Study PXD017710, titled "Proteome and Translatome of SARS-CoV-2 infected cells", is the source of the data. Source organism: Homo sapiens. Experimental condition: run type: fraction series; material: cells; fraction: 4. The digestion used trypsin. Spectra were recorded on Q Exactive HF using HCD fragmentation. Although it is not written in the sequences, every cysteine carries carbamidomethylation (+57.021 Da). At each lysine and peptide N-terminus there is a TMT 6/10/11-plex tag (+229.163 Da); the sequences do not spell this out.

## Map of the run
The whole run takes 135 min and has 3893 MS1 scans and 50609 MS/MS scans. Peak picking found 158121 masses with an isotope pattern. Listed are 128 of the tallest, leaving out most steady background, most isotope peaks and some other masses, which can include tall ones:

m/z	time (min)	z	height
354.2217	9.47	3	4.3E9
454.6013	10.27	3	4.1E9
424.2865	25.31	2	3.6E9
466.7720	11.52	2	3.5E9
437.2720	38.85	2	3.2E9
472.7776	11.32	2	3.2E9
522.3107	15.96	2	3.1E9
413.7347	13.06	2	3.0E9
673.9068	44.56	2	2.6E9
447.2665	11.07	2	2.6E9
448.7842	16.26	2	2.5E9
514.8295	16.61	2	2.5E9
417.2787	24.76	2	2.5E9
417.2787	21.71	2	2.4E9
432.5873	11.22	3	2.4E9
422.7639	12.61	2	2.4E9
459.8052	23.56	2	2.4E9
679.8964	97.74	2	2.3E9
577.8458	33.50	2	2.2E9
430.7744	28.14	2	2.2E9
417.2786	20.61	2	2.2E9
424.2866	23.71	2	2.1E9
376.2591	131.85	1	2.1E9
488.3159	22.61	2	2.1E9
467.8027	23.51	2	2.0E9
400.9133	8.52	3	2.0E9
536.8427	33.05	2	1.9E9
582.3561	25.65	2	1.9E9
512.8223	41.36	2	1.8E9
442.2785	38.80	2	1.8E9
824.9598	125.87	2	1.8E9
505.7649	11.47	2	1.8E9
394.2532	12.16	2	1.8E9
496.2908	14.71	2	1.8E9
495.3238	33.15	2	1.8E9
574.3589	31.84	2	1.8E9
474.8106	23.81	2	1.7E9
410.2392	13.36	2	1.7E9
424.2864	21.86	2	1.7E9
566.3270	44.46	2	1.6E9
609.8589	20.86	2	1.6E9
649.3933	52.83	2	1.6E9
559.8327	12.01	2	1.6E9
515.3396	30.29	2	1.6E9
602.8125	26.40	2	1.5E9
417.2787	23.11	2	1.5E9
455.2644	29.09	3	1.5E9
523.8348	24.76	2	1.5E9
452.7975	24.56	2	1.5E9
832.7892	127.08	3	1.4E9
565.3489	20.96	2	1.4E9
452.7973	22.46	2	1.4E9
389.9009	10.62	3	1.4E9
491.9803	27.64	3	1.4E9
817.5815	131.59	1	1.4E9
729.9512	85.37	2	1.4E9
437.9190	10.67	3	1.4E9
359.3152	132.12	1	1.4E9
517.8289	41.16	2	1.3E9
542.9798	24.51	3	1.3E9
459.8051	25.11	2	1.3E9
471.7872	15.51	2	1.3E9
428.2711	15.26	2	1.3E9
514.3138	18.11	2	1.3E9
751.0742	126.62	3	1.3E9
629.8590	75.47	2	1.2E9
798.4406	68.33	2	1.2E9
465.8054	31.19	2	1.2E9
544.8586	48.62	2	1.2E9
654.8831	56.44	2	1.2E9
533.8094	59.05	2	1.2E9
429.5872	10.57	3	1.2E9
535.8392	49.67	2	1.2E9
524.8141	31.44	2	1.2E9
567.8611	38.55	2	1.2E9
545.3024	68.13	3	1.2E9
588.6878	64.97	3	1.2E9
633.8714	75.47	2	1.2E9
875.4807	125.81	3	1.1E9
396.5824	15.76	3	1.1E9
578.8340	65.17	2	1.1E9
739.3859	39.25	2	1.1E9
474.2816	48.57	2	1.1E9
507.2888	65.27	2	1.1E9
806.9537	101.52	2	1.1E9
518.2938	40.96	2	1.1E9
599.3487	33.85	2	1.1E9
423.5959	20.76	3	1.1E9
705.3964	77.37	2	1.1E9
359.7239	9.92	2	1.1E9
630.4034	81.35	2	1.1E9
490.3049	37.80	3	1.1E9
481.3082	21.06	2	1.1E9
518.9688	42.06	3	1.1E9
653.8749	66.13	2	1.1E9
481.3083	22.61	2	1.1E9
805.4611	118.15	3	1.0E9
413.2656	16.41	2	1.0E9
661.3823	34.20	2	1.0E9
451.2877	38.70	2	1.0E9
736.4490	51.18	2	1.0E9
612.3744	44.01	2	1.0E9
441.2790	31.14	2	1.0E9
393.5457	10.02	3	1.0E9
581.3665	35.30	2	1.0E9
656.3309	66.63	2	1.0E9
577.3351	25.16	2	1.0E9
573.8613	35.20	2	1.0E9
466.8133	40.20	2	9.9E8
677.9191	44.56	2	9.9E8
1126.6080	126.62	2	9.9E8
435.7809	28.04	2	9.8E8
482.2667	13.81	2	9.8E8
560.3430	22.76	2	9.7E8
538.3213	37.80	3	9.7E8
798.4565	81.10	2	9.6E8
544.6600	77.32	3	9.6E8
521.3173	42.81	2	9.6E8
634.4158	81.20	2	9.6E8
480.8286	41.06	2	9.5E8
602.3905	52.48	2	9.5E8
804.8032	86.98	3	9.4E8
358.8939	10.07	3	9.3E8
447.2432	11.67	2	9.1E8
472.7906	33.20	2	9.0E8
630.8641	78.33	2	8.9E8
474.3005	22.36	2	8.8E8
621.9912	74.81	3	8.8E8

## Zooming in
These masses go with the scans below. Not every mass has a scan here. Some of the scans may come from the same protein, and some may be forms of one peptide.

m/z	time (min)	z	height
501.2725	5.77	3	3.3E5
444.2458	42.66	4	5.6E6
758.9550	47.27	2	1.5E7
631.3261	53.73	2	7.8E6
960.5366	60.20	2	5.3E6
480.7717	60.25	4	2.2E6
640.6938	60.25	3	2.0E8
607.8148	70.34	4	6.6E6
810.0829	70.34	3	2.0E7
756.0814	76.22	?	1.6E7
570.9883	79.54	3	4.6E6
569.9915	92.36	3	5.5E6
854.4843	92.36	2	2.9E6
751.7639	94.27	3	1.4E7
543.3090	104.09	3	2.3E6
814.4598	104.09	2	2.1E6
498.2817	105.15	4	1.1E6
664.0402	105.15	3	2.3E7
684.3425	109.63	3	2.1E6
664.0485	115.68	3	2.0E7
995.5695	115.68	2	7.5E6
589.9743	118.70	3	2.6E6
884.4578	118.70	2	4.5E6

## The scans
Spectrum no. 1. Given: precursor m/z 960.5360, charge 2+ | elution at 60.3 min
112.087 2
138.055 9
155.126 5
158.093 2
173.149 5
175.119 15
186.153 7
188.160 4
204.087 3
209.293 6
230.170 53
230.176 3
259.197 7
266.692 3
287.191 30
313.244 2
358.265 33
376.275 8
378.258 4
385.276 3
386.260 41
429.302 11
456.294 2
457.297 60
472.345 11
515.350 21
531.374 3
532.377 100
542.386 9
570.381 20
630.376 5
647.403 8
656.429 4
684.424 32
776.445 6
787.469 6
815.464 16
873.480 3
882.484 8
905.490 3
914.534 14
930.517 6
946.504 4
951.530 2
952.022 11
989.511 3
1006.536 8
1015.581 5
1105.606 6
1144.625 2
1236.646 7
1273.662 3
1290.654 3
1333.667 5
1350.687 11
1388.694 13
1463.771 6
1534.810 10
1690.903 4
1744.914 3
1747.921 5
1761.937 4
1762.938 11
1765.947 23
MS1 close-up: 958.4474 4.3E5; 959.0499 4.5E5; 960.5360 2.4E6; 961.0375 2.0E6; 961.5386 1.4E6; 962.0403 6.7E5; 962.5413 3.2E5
Identified fragments:
175.119  y1
532.377  y2
647.403  y3
776.445  y4
905.490  y5
1006.536  y6
1105.606  y7
1236.646  y8
1350.687  y9
1463.771  y10
1534.810  y11
287.191  b1
386.260  b2
457.297  b3
570.381  b4
684.424  b5
815.464  b6
914.534  b7
1015.581  b8
1144.625  b9
1273.662  b10
1388.694  b11
873.480  b12++
158.093  y1-NH3
515.350  y2-NH3
630.376  y3-NH3
989.511  y6-NH3
1333.667  y9-NH3
259.197  a1
358.265  a2
429.302  a3
542.386  a4
656.429  a5
787.469  a6
951.530  precursor-H2O++
952.022  precursor-NH3++
112.087  imm(R-NH3)
230.170  cleaved tag
Sequence: GVAINMVTEEDKR
Confidence: high, 99%
Source protein: Eukaryotic initiation factor 4A-I (EIF4A1, P60842)

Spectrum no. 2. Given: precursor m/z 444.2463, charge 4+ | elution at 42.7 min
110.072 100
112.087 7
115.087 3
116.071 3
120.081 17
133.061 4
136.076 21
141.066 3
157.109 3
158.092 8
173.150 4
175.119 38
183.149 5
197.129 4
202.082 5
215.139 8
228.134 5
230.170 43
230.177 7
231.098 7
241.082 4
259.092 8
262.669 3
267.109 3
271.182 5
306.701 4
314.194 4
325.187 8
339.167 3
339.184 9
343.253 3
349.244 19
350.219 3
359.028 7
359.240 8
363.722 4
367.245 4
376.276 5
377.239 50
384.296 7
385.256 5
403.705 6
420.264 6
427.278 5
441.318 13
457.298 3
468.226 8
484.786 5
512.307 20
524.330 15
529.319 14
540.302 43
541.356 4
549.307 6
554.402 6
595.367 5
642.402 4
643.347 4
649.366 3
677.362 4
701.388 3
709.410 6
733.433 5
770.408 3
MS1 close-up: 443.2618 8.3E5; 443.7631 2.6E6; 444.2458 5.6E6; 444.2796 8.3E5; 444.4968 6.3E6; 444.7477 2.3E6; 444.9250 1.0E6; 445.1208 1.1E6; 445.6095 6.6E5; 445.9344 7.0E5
Identified fragments:
175.119  y1
541.356  y4
271.182  y4++
306.701  y5++
363.722  y6++
420.264  y7++
484.786  y8++
549.307  y9++
377.239  b1
540.302  b2
677.362  b3
339.184  b3++
403.705  b4++
468.226  b5++
157.109  y1-H2O
158.092  y1-NH3
314.194  y2-NH3
427.278  y3-NH3
524.330  y4-NH3
262.669  y4-NH3++
595.367  y5-NH3
709.410  y6-NH3
349.244  a1
512.307  a2
649.366  a3
228.134  internal-LN
231.098  internal-EE-CO
241.082  internal-EE-H2O
259.092  internal-EE
267.109  internal-HE
367.245  internal-PIR
110.072  imm(H)
112.087  imm(R-NH3)
120.081  imm(F)
136.076  imm(Y)
230.170  cleaved tag
Sequence: FYHEELNAPIRR
Confidence: high, 99%
Source protein: Splicing factor C9orf78 (C9orf78, Q9NZ63)

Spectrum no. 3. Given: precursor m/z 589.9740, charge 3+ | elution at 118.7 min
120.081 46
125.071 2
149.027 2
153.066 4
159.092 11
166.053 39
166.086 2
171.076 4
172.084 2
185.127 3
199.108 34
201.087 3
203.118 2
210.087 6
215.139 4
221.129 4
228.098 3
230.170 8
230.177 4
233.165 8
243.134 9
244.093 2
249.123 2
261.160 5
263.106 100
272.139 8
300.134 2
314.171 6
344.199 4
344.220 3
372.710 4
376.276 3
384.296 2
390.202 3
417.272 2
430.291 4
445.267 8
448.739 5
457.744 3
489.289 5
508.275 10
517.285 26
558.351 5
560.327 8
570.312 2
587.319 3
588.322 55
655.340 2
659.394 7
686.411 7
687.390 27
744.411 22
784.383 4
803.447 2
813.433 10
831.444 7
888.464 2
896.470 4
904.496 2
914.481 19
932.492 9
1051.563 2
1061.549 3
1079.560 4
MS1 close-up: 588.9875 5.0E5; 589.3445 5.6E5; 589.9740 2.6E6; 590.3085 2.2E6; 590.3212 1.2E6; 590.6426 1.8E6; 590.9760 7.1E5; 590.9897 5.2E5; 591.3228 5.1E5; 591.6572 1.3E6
Identified fragments:
166.053  y1
263.106  y2
517.285  b3
588.322  b4
687.390  b5
744.411  b6
831.444  b7
932.492  b8
1079.560  b9
199.108  y2-CH4SO
570.312  b4-H2O
813.433  b7-H2O
914.481  b8-H2O
1061.549  b9-H2O
489.289  a3
560.327  a4
659.394  a5
803.447  a7
904.496  a8
1051.563  a9
185.127  internal-AI
201.087  internal-EA
215.139  internal-LE-CO
221.129  internal-TF-CO
233.165  internal-FL-CO
243.134  internal-LE
249.123  internal-TF
261.160  internal-FL
314.171  internal-LEA
390.202  internal-FLE
120.081  imm(F)
230.170  cleaved tag
Sequence: GTEAVGSTFLEAIPM(ox)
Confidence: high, 99%
Source protein: Alpha-1-antiproteinase (SERPINA1, P34955, Bos taurus), a common contaminant

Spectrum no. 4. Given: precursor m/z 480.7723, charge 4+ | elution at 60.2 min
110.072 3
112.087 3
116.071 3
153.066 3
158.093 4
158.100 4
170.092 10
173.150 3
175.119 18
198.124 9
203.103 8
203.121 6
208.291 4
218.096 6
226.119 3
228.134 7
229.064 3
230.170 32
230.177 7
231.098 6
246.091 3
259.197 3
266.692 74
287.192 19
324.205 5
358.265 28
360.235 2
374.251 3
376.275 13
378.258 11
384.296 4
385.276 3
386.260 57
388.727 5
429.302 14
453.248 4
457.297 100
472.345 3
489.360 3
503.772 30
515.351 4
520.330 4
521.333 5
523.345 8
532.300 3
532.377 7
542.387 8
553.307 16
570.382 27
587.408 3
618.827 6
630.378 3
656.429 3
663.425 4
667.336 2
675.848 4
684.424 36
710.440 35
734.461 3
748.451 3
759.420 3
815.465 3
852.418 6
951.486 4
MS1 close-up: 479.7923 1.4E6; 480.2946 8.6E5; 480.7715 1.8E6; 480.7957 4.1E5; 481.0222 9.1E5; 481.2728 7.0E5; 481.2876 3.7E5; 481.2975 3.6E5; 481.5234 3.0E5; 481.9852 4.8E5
Same neutral mass as scan 1, at another charge and at about the same time. Recurring here: that scan's b1, b2, b3, b4, b5, b6, y1 and y2.
Identified fragments:
175.119  y1
532.377  y2
266.692  y2++
324.205  y3++
388.727  y4++
453.248  y5++
503.772  y6++
553.307  y7++
618.827  y8++
675.848  y9++
287.192  b1
386.260  b2
457.297  b3
570.382  b4
684.424  b5
815.465  b6
158.093  y1-NH3
515.351  y2-NH3
630.378  y3-NH3
759.420  y4-NH3
667.336  y9-NH3++
259.197  a1
358.265  a2
429.302  a3
542.387  a4
656.429  a5
203.103  internal-TE-CO
218.096  internal-NM-CO
228.134  internal-IN
231.098  internal-TE
246.091  internal-NM
112.087  imm(R-NH3)
230.170  cleaved tag
Sequence: GVAINMVTEEDKR
Confidence: high, 99%
Source protein: Eukaryotic initiation factor 4A-I (EIF4A1, P60842)

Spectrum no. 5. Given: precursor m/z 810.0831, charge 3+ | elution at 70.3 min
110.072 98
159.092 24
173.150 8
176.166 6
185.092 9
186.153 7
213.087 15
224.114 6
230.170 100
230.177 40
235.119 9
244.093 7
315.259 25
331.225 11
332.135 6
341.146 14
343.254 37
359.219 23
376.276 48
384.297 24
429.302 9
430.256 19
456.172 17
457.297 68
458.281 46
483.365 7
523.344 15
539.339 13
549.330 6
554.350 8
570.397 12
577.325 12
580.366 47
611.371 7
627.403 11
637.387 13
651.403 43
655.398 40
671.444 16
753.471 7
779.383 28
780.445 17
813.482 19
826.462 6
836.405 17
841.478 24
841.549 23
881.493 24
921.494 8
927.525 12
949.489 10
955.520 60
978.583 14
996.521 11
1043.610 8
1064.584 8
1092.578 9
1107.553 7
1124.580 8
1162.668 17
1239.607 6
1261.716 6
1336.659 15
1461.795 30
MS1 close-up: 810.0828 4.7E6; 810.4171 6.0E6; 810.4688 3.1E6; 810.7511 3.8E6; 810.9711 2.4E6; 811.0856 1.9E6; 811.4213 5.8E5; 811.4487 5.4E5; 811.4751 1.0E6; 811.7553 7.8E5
Identified fragments:
376.276  y1
523.344  y2
580.366  y3
651.403  y4
780.445  y5
881.493  y6
996.521  y7
1124.580  y8
1239.607  y9
1336.659  y10
343.254  b1
457.297  b2
554.350  b3
655.398  b4
841.478  b5
955.520  b6
1092.578  b7
1107.553  y8-NH3
637.387  b4-H2O
315.259  a1
429.302  a2
627.403  a4
813.482  a5
927.525  a6
1064.584  a7
185.092  internal-PD-CO
213.087  internal-PD
235.119  internal-HP
244.093  internal-DQ
341.146  internal-PDQ
456.172  internal-PDQD
110.072  imm(H)
159.092  imm(W)
230.170  cleaved tag
Sequence: LNPTWNHPDQDTEAGFK
Confidence: high, 99%
Source protein: MYG1 exonuclease (MYG1, Q9HB07)

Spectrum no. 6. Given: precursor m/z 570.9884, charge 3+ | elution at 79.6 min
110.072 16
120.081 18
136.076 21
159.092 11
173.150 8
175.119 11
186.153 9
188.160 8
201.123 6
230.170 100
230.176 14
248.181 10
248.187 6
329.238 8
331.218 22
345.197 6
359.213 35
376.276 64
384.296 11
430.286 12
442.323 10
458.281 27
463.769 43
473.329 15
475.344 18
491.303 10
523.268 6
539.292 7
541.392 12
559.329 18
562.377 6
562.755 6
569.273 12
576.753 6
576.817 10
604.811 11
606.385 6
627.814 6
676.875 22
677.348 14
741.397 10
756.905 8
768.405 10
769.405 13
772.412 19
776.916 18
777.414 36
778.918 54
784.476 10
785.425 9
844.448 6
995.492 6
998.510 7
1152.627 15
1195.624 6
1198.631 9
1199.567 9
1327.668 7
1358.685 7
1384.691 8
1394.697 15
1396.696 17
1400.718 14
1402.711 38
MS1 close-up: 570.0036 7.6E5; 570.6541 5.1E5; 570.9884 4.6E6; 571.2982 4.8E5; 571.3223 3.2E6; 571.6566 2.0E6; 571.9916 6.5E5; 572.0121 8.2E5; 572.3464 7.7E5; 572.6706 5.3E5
Identified fragments: -
Sequence: none found

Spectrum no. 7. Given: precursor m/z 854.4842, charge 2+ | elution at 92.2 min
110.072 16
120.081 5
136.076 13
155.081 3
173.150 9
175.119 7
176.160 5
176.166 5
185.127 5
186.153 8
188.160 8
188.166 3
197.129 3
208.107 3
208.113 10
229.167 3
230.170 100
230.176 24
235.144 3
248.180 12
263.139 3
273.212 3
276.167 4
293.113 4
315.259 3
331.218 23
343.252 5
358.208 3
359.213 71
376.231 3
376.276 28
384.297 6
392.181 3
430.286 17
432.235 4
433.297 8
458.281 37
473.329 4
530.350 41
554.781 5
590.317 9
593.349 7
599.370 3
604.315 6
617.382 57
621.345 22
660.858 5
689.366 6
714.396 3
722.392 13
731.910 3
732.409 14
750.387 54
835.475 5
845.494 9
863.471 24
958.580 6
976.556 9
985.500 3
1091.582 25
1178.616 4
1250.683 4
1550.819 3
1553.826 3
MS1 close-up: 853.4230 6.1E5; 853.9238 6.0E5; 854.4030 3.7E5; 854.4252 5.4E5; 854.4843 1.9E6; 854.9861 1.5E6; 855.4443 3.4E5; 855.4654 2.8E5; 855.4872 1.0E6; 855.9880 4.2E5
Identified fragments:
376.276  y1
433.297  y2
530.350  y3
617.382  y4
732.409  y5
845.494  y6
958.580  y7
1250.683  y9
359.213  b1
458.281  b2
621.345  b3
750.387  b4
863.471  b5
976.556  b6
1091.582  b7
1178.616  b8
599.370  y4-H2O
714.396  y5-H2O
331.218  a1
430.286  a2
593.349  a3
722.392  a4
835.475  a5
155.081  internal-PG
235.144  internal-VY-CO
263.139  internal-VY
293.113  internal-YE
392.181  internal-VYE
136.076  imm(Y)
230.170  cleaved tag
Sequence: EVYELLDSPGK
Confidence: high, 99%
Source protein: Bifunctional phosphoribosylaminoimidazole carboxylase/phosphoribosylaminoimidazole succinocarboxamide synthetase (PAICS, P22234)

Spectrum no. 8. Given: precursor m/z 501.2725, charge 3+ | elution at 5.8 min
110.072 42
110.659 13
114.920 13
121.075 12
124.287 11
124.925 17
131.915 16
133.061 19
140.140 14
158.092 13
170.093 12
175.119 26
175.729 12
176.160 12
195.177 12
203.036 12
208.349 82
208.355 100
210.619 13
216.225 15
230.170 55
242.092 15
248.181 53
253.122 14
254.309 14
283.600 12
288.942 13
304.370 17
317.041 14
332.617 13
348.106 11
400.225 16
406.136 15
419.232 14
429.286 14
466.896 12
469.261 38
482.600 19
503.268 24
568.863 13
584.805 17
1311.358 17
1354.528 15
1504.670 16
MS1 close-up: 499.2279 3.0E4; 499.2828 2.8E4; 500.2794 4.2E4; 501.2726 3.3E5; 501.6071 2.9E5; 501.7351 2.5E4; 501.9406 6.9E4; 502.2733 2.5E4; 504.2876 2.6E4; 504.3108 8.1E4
Identified fragments: -
Sequence: not identified

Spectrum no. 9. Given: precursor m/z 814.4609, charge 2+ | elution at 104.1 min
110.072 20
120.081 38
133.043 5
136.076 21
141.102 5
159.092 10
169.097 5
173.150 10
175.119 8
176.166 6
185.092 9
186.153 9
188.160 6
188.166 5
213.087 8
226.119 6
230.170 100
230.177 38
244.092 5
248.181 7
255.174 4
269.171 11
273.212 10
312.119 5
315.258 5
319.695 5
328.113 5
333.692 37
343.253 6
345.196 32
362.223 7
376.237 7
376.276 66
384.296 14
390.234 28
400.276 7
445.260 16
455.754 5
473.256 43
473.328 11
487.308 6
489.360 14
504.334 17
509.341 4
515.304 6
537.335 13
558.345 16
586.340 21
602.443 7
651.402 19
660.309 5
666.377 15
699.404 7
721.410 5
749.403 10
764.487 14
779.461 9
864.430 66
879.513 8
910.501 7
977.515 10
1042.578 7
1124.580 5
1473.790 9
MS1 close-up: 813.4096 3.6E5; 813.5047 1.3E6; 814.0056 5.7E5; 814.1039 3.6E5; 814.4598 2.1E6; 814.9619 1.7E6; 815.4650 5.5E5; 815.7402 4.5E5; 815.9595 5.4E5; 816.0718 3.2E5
Identified fragments:
376.276  y1
504.334  y2
651.402  y3
764.487  y4
879.513  y5
1042.578  y6
345.196  b1
473.256  b2
586.340  b3
749.403  b4
864.430  b5
977.515  b6
1124.580  b7
487.308  y2-NH3
445.260  a2
558.345  a3
721.410  a4
120.081  imm(F)
136.076  imm(Y)
230.170  cleaved tag
Sequence: DQIYDIFQK
Confidence: high, 99%
Source protein: Eukaryotic initiation factor 4A-I (EIF4A1, P60842)

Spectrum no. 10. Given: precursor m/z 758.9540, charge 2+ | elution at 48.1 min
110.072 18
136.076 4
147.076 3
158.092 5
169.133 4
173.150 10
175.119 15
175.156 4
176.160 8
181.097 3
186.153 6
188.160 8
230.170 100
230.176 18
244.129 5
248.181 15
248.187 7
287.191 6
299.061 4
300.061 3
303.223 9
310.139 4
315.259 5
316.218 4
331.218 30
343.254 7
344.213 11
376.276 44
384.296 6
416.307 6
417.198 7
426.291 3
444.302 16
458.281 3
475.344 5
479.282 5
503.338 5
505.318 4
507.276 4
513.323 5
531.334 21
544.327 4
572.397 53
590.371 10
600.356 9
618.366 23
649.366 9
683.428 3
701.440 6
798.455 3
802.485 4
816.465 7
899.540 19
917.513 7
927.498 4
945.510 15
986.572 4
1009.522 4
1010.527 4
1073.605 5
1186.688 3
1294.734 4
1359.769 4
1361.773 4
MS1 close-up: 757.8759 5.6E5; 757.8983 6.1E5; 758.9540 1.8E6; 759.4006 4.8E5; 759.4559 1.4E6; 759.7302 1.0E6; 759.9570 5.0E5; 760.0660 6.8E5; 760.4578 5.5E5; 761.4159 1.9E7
Identified fragments:
376.276  y1
475.344  y2
572.397  y3
701.440  y4
802.485  y5
899.540  y6
986.572  y7
1073.605  y8
1186.688  y9
331.218  b1
444.302  b2
531.334  b3
618.366  b4
816.465  b6
945.510  b7
683.428  y4-H2O
426.291  b2-H2O
513.323  b3-H2O
600.356  b4-H2O
798.455  b6-H2O
927.498  b7-H2O
303.223  a1
416.307  a2
503.338  a3
590.371  a4
917.513  a7
230.170  cleaved tag
Sequence: TLSSPTEPVK
Confidence: high, 99%
Source protein: Proteasome subunit beta type-10 (PSMB10, P40306)

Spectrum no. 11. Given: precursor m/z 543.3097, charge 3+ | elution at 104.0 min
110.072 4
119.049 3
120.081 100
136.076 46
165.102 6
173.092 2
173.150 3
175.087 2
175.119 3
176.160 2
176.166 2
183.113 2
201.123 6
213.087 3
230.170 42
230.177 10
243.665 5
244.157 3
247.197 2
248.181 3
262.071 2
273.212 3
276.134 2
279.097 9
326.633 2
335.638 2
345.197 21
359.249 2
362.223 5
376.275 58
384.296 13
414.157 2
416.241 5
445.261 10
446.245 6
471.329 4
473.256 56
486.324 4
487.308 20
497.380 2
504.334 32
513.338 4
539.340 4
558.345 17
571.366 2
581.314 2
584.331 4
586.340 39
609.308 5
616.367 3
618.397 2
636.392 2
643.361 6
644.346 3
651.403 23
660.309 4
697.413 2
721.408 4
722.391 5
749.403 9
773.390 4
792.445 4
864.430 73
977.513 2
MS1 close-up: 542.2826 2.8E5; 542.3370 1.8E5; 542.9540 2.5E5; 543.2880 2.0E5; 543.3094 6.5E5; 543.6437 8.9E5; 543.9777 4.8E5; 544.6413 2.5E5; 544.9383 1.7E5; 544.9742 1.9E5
Same neutral mass as scan 9, in a different charge state and at about the same time. Recurring here: scan 9's b2, b3, b4, b5, b6, y1, y2 and y3.
Identified fragments:
376.275  y1
504.334  y2
651.403  y3
345.197  b1
473.256  b2
586.340  b3
749.403  b4
864.430  b5
977.513  b6
359.249  y1-NH3
486.324  y2-H2O
487.308  y2-NH3
244.157  y2-NH3++
445.261  a2
558.345  a3
721.408  a4
276.134  internal-FQ
279.097  internal-YD
120.081  imm(F)
136.076  imm(Y)
230.170  cleaved tag
Sequence: DQIYDIFQK
Confidence: high, 99%
Source protein: Eukaryotic initiation factor 4A-I (EIF4A1, P60842)

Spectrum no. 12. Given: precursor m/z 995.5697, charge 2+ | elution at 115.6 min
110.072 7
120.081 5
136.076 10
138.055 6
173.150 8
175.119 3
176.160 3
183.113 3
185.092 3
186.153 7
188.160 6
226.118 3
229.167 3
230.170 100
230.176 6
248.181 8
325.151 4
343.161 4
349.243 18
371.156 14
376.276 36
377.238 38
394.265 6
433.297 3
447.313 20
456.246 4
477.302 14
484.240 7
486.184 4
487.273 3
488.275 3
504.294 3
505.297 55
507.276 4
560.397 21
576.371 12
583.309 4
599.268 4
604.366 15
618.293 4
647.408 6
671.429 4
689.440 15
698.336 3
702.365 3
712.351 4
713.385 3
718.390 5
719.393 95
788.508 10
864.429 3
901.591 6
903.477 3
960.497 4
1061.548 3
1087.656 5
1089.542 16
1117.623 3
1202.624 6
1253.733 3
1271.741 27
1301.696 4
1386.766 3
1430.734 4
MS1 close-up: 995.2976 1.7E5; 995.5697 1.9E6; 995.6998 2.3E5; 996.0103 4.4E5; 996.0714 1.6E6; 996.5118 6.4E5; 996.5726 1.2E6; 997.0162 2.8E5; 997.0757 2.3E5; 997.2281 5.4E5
Identified fragments:
376.276  y1
447.313  y2
560.397  y3
689.440  y4
788.508  y5
901.591  y6
1087.656  y8
1271.741  y10
1386.766  y11
377.238  b1
505.297  b2
604.366  b3
719.393  b4
903.477  b6
960.497  b7
1089.542  b8
1202.624  b9
1301.696  b10
1430.734  b11
671.429  y4-H2O
1253.733  y10-H2O
488.275  b2-NH3
702.365  b4-NH3
349.243  a1
477.302  a2
576.371  a3
1061.548  a8
185.092  internal-PS
343.161  internal-QVD
371.156  internal-PSGE
484.240  internal-PSGEI
583.309  internal-PSGEIV
120.081  imm(F)
230.170  cleaved tag
Sequence: FQVDPSGEIVELAK
Confidence: high, 99%
Source protein: MYG1 exonuclease (MYG1, Q9HB07)

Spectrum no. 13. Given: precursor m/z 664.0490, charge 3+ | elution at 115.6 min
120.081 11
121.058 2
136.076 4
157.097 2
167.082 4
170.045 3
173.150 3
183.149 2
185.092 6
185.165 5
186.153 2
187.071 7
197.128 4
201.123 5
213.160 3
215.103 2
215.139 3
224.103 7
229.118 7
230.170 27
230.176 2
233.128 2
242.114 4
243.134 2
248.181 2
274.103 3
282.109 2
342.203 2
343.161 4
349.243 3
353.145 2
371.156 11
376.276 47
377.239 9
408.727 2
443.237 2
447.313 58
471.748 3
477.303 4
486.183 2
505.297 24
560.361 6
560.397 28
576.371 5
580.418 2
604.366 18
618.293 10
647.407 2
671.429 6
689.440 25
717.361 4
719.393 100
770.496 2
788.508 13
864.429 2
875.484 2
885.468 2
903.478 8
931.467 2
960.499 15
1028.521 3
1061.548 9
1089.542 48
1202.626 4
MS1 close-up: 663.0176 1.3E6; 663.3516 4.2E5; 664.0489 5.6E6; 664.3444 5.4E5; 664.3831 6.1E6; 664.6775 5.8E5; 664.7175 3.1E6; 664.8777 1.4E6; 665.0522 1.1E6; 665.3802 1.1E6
The same neutral mass as scan 12, in a different charge state and at about the same time. The peaks in common include that scan's b7, b8, b9, y1, y2, y3, y4 and y5.
Identified fragments:
376.276  y1
447.313  y2
560.397  y3
689.440  y4
788.508  y5
377.239  b1
505.297  b2
604.366  b3
719.393  b4
903.478  b6
960.499  b7
1089.542  b8
1202.626  b9
671.429  y4-H2O
770.496  y5-H2O
885.468  b6-H2O
349.243  a1
477.303  a2
576.371  a3
875.484  a6
1061.548  a8
157.097  internal-PS-CO
167.082  internal-PS-H2O
185.092  internal-PS
185.165  internal-IV-CO
187.071  internal-GE
201.123  internal-VE-CO
213.160  internal-IV
215.103  internal-VD
215.139  internal-EI-CO
224.103  internal-PSG-H2O
229.118  internal-VE
242.114  internal-PSG
243.134  internal-EI
274.103  internal-SGE
342.203  internal-EIV
343.161  internal-QVD
371.156  internal-PSGE
120.081  imm(F)
230.170  cleaved tag
Sequence: FQVDPSGEIVELAK
Confidence: high, 99%
Source protein: MYG1 exonuclease (MYG1, Q9HB07)

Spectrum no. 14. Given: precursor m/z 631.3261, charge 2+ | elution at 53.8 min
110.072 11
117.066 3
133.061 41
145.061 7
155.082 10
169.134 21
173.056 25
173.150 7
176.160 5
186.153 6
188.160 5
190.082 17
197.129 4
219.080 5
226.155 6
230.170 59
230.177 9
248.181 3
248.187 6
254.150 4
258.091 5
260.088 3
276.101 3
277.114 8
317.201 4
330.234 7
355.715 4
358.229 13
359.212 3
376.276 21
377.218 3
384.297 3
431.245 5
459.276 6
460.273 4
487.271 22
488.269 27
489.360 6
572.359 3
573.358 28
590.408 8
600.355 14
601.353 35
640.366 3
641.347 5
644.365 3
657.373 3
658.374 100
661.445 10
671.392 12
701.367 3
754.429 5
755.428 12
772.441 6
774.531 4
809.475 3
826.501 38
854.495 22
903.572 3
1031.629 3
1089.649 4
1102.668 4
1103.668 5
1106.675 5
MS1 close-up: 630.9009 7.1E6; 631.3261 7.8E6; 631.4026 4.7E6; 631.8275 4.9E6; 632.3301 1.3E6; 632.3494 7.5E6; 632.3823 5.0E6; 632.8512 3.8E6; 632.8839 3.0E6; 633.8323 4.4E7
Identified fragments:
133.061  y1
190.082  y2
277.114  y3
317.201  b1
431.245  b2
488.269  b3
601.353  b4
658.374  b5
755.428  b6
854.495  b7
173.056  y2-NH3
260.088  y3-NH3
640.366  b5-H2O
641.347  b5-NH3
460.273  a3
573.358  a4
826.501  a7
117.066  internal-SG-CO
145.061  internal-SG
155.082  internal-GP
169.134  internal-PV-CO
197.129  internal-PV
219.080  internal-MS
254.150  internal-GPV
258.091  internal-MSG-H2O
276.101  internal-MSG
230.170  cleaved tag
Sequence: SNGLGPVMSGN
Confidence: high, 99%
Source protein: Bifunctional phosphoribosylaminoimidazole carboxylase/phosphoribosylaminoimidazole succinocarboxamide synthetase (PAICS, P22234)

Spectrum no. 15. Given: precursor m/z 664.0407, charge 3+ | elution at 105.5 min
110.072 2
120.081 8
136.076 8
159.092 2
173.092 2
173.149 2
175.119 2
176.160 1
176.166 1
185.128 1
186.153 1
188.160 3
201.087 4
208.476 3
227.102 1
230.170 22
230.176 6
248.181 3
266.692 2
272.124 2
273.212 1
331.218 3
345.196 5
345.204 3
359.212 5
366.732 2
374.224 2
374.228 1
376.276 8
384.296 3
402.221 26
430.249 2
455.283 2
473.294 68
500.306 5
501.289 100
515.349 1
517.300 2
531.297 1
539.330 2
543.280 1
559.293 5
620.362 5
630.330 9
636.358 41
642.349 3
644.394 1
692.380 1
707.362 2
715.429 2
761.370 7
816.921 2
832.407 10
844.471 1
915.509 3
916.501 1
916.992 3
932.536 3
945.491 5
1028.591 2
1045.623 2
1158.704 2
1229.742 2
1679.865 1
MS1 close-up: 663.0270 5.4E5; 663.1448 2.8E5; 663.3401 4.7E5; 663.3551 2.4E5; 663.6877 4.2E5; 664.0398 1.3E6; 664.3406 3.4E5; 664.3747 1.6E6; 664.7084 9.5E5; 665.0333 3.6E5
Identified fragments:
376.276  y1
266.692  y2++
366.732  y4++
932.536  y6
1045.623  y7
1158.704  y8
1229.742  y9
359.212  b1
430.249  b2
559.293  b3
630.330  b4
761.370  b5
832.407  b6
945.491  b7
515.349  y2-NH3
644.394  y3-NH3
715.429  y4-NH3
844.471  y5-NH3
915.509  y6-NH3
1028.591  y7-NH3
531.297  a3
230.170  cleaved tag
Sequence: EAEAMALLAEAERK
Confidence: high, 99%
Source protein: Alpha-soluble NSF attachment protein (NAPA, P54920)

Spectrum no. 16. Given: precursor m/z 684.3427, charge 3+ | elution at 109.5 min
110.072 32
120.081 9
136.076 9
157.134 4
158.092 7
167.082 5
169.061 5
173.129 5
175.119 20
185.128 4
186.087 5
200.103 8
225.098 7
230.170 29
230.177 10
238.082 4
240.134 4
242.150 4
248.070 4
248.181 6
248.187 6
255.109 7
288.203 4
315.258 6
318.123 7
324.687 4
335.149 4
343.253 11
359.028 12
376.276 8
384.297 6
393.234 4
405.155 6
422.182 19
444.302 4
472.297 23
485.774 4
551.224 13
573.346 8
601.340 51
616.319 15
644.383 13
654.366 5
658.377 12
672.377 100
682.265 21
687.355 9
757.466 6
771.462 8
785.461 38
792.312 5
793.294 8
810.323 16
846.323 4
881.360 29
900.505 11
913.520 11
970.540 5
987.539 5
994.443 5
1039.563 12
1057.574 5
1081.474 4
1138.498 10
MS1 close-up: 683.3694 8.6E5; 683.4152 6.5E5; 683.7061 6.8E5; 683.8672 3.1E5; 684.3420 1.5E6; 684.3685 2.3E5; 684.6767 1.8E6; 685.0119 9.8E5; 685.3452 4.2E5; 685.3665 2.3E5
Identified fragments:
175.119  y1
335.149  y2
422.182  y3
551.224  y4
682.265  y5
810.323  y6
881.360  y7
994.443  y8
1081.474  y9
1138.498  y10
343.253  b1
472.297  b2
601.340  b3
672.377  b4
785.461  b5
913.520  b6
970.540  b7
1057.574  b8
158.092  y1-NH3
318.123  y2-NH3
405.155  y3-NH3
792.312  y6-H2O
793.294  y6-NH3
654.366  b4-H2O
1039.563  b8-H2O
315.258  a1
444.302  a2
573.346  a3
644.383  a4
757.466  a5
157.134  internal-AL-CO
185.128  internal-AL
186.087  internal-QG
200.103  internal-AQ
242.150  internal-LQ
248.070  internal-SC
230.170  cleaved tag
Sequence: LEEALQGSLAQMESCR
Confidence: high, 99%
Source protein: Prolyl 3-hydroxylase 3 (P3H3, Q8IVL6)

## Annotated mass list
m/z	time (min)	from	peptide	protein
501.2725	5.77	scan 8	unassigned	-
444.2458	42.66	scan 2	FYHEELNAPIRR	C9orf78
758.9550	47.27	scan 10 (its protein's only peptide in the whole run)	TLSSPTEPVK	PSMB10 (rests on one peptide)
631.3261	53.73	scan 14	SNGLGPVMSGN	PAICS
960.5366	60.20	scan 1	GVAINMVTEEDKR	EIF4A1
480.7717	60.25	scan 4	GVAINMVTEEDKR	EIF4A1
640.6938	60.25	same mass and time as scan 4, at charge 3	GVAINMVTEEDKR	EIF4A1
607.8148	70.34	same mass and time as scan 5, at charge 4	LNPTWNHPDQDTEAGFK	MYG1
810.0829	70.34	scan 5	LNPTWNHPDQDTEAGFK	MYG1
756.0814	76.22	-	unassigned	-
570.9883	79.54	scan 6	unassigned	-
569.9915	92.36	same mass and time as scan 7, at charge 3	EVYELLDSPGK	PAICS
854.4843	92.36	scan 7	EVYELLDSPGK	PAICS
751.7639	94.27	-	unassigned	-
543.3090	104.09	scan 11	DQIYDIFQK	EIF4A1
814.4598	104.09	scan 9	DQIYDIFQK	EIF4A1
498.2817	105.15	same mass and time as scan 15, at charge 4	EAEAMALLAEAERK	NAPA
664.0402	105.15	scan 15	EAEAMALLAEAERK	NAPA
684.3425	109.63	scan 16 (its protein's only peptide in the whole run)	LEEALQGSLAQMESCR	P3H3 (rests on one peptide)
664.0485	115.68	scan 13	FQVDPSGEIVELAK	MYG1
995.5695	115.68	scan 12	FQVDPSGEIVELAK	MYG1
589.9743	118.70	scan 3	GTEAVGSTFLEAIPM(ox)	SERPINA1 of Bos taurus, a contaminant
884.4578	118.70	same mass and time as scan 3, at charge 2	GTEAVGSTFLEAIPM(ox)	SERPINA1 of Bos taurus, a contaminant

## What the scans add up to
- Scans 1, 4, 9 and 11: 2 peptides of Eukaryotic initiation factor 4A-I (EIF4A1, P60842). These scans cover residues 194-202 and 370-382 of its 406 residues.
- Scans 5, 12 and 13: 2 peptides of MYG1 exonuclease (MYG1, Q9HB07). These scans cover residues 202-218 and 254-267 of its 376 residues.
- Scans 7 and 14: 2 peptides of Bifunctional phosphoribosylaminoimidazole carboxylase/phosphoribosylaminoimidazole succinocarboxamide synthetase (PAICS, P22234). These scans cover residues 20-30 and 332-342 of its 425 residues.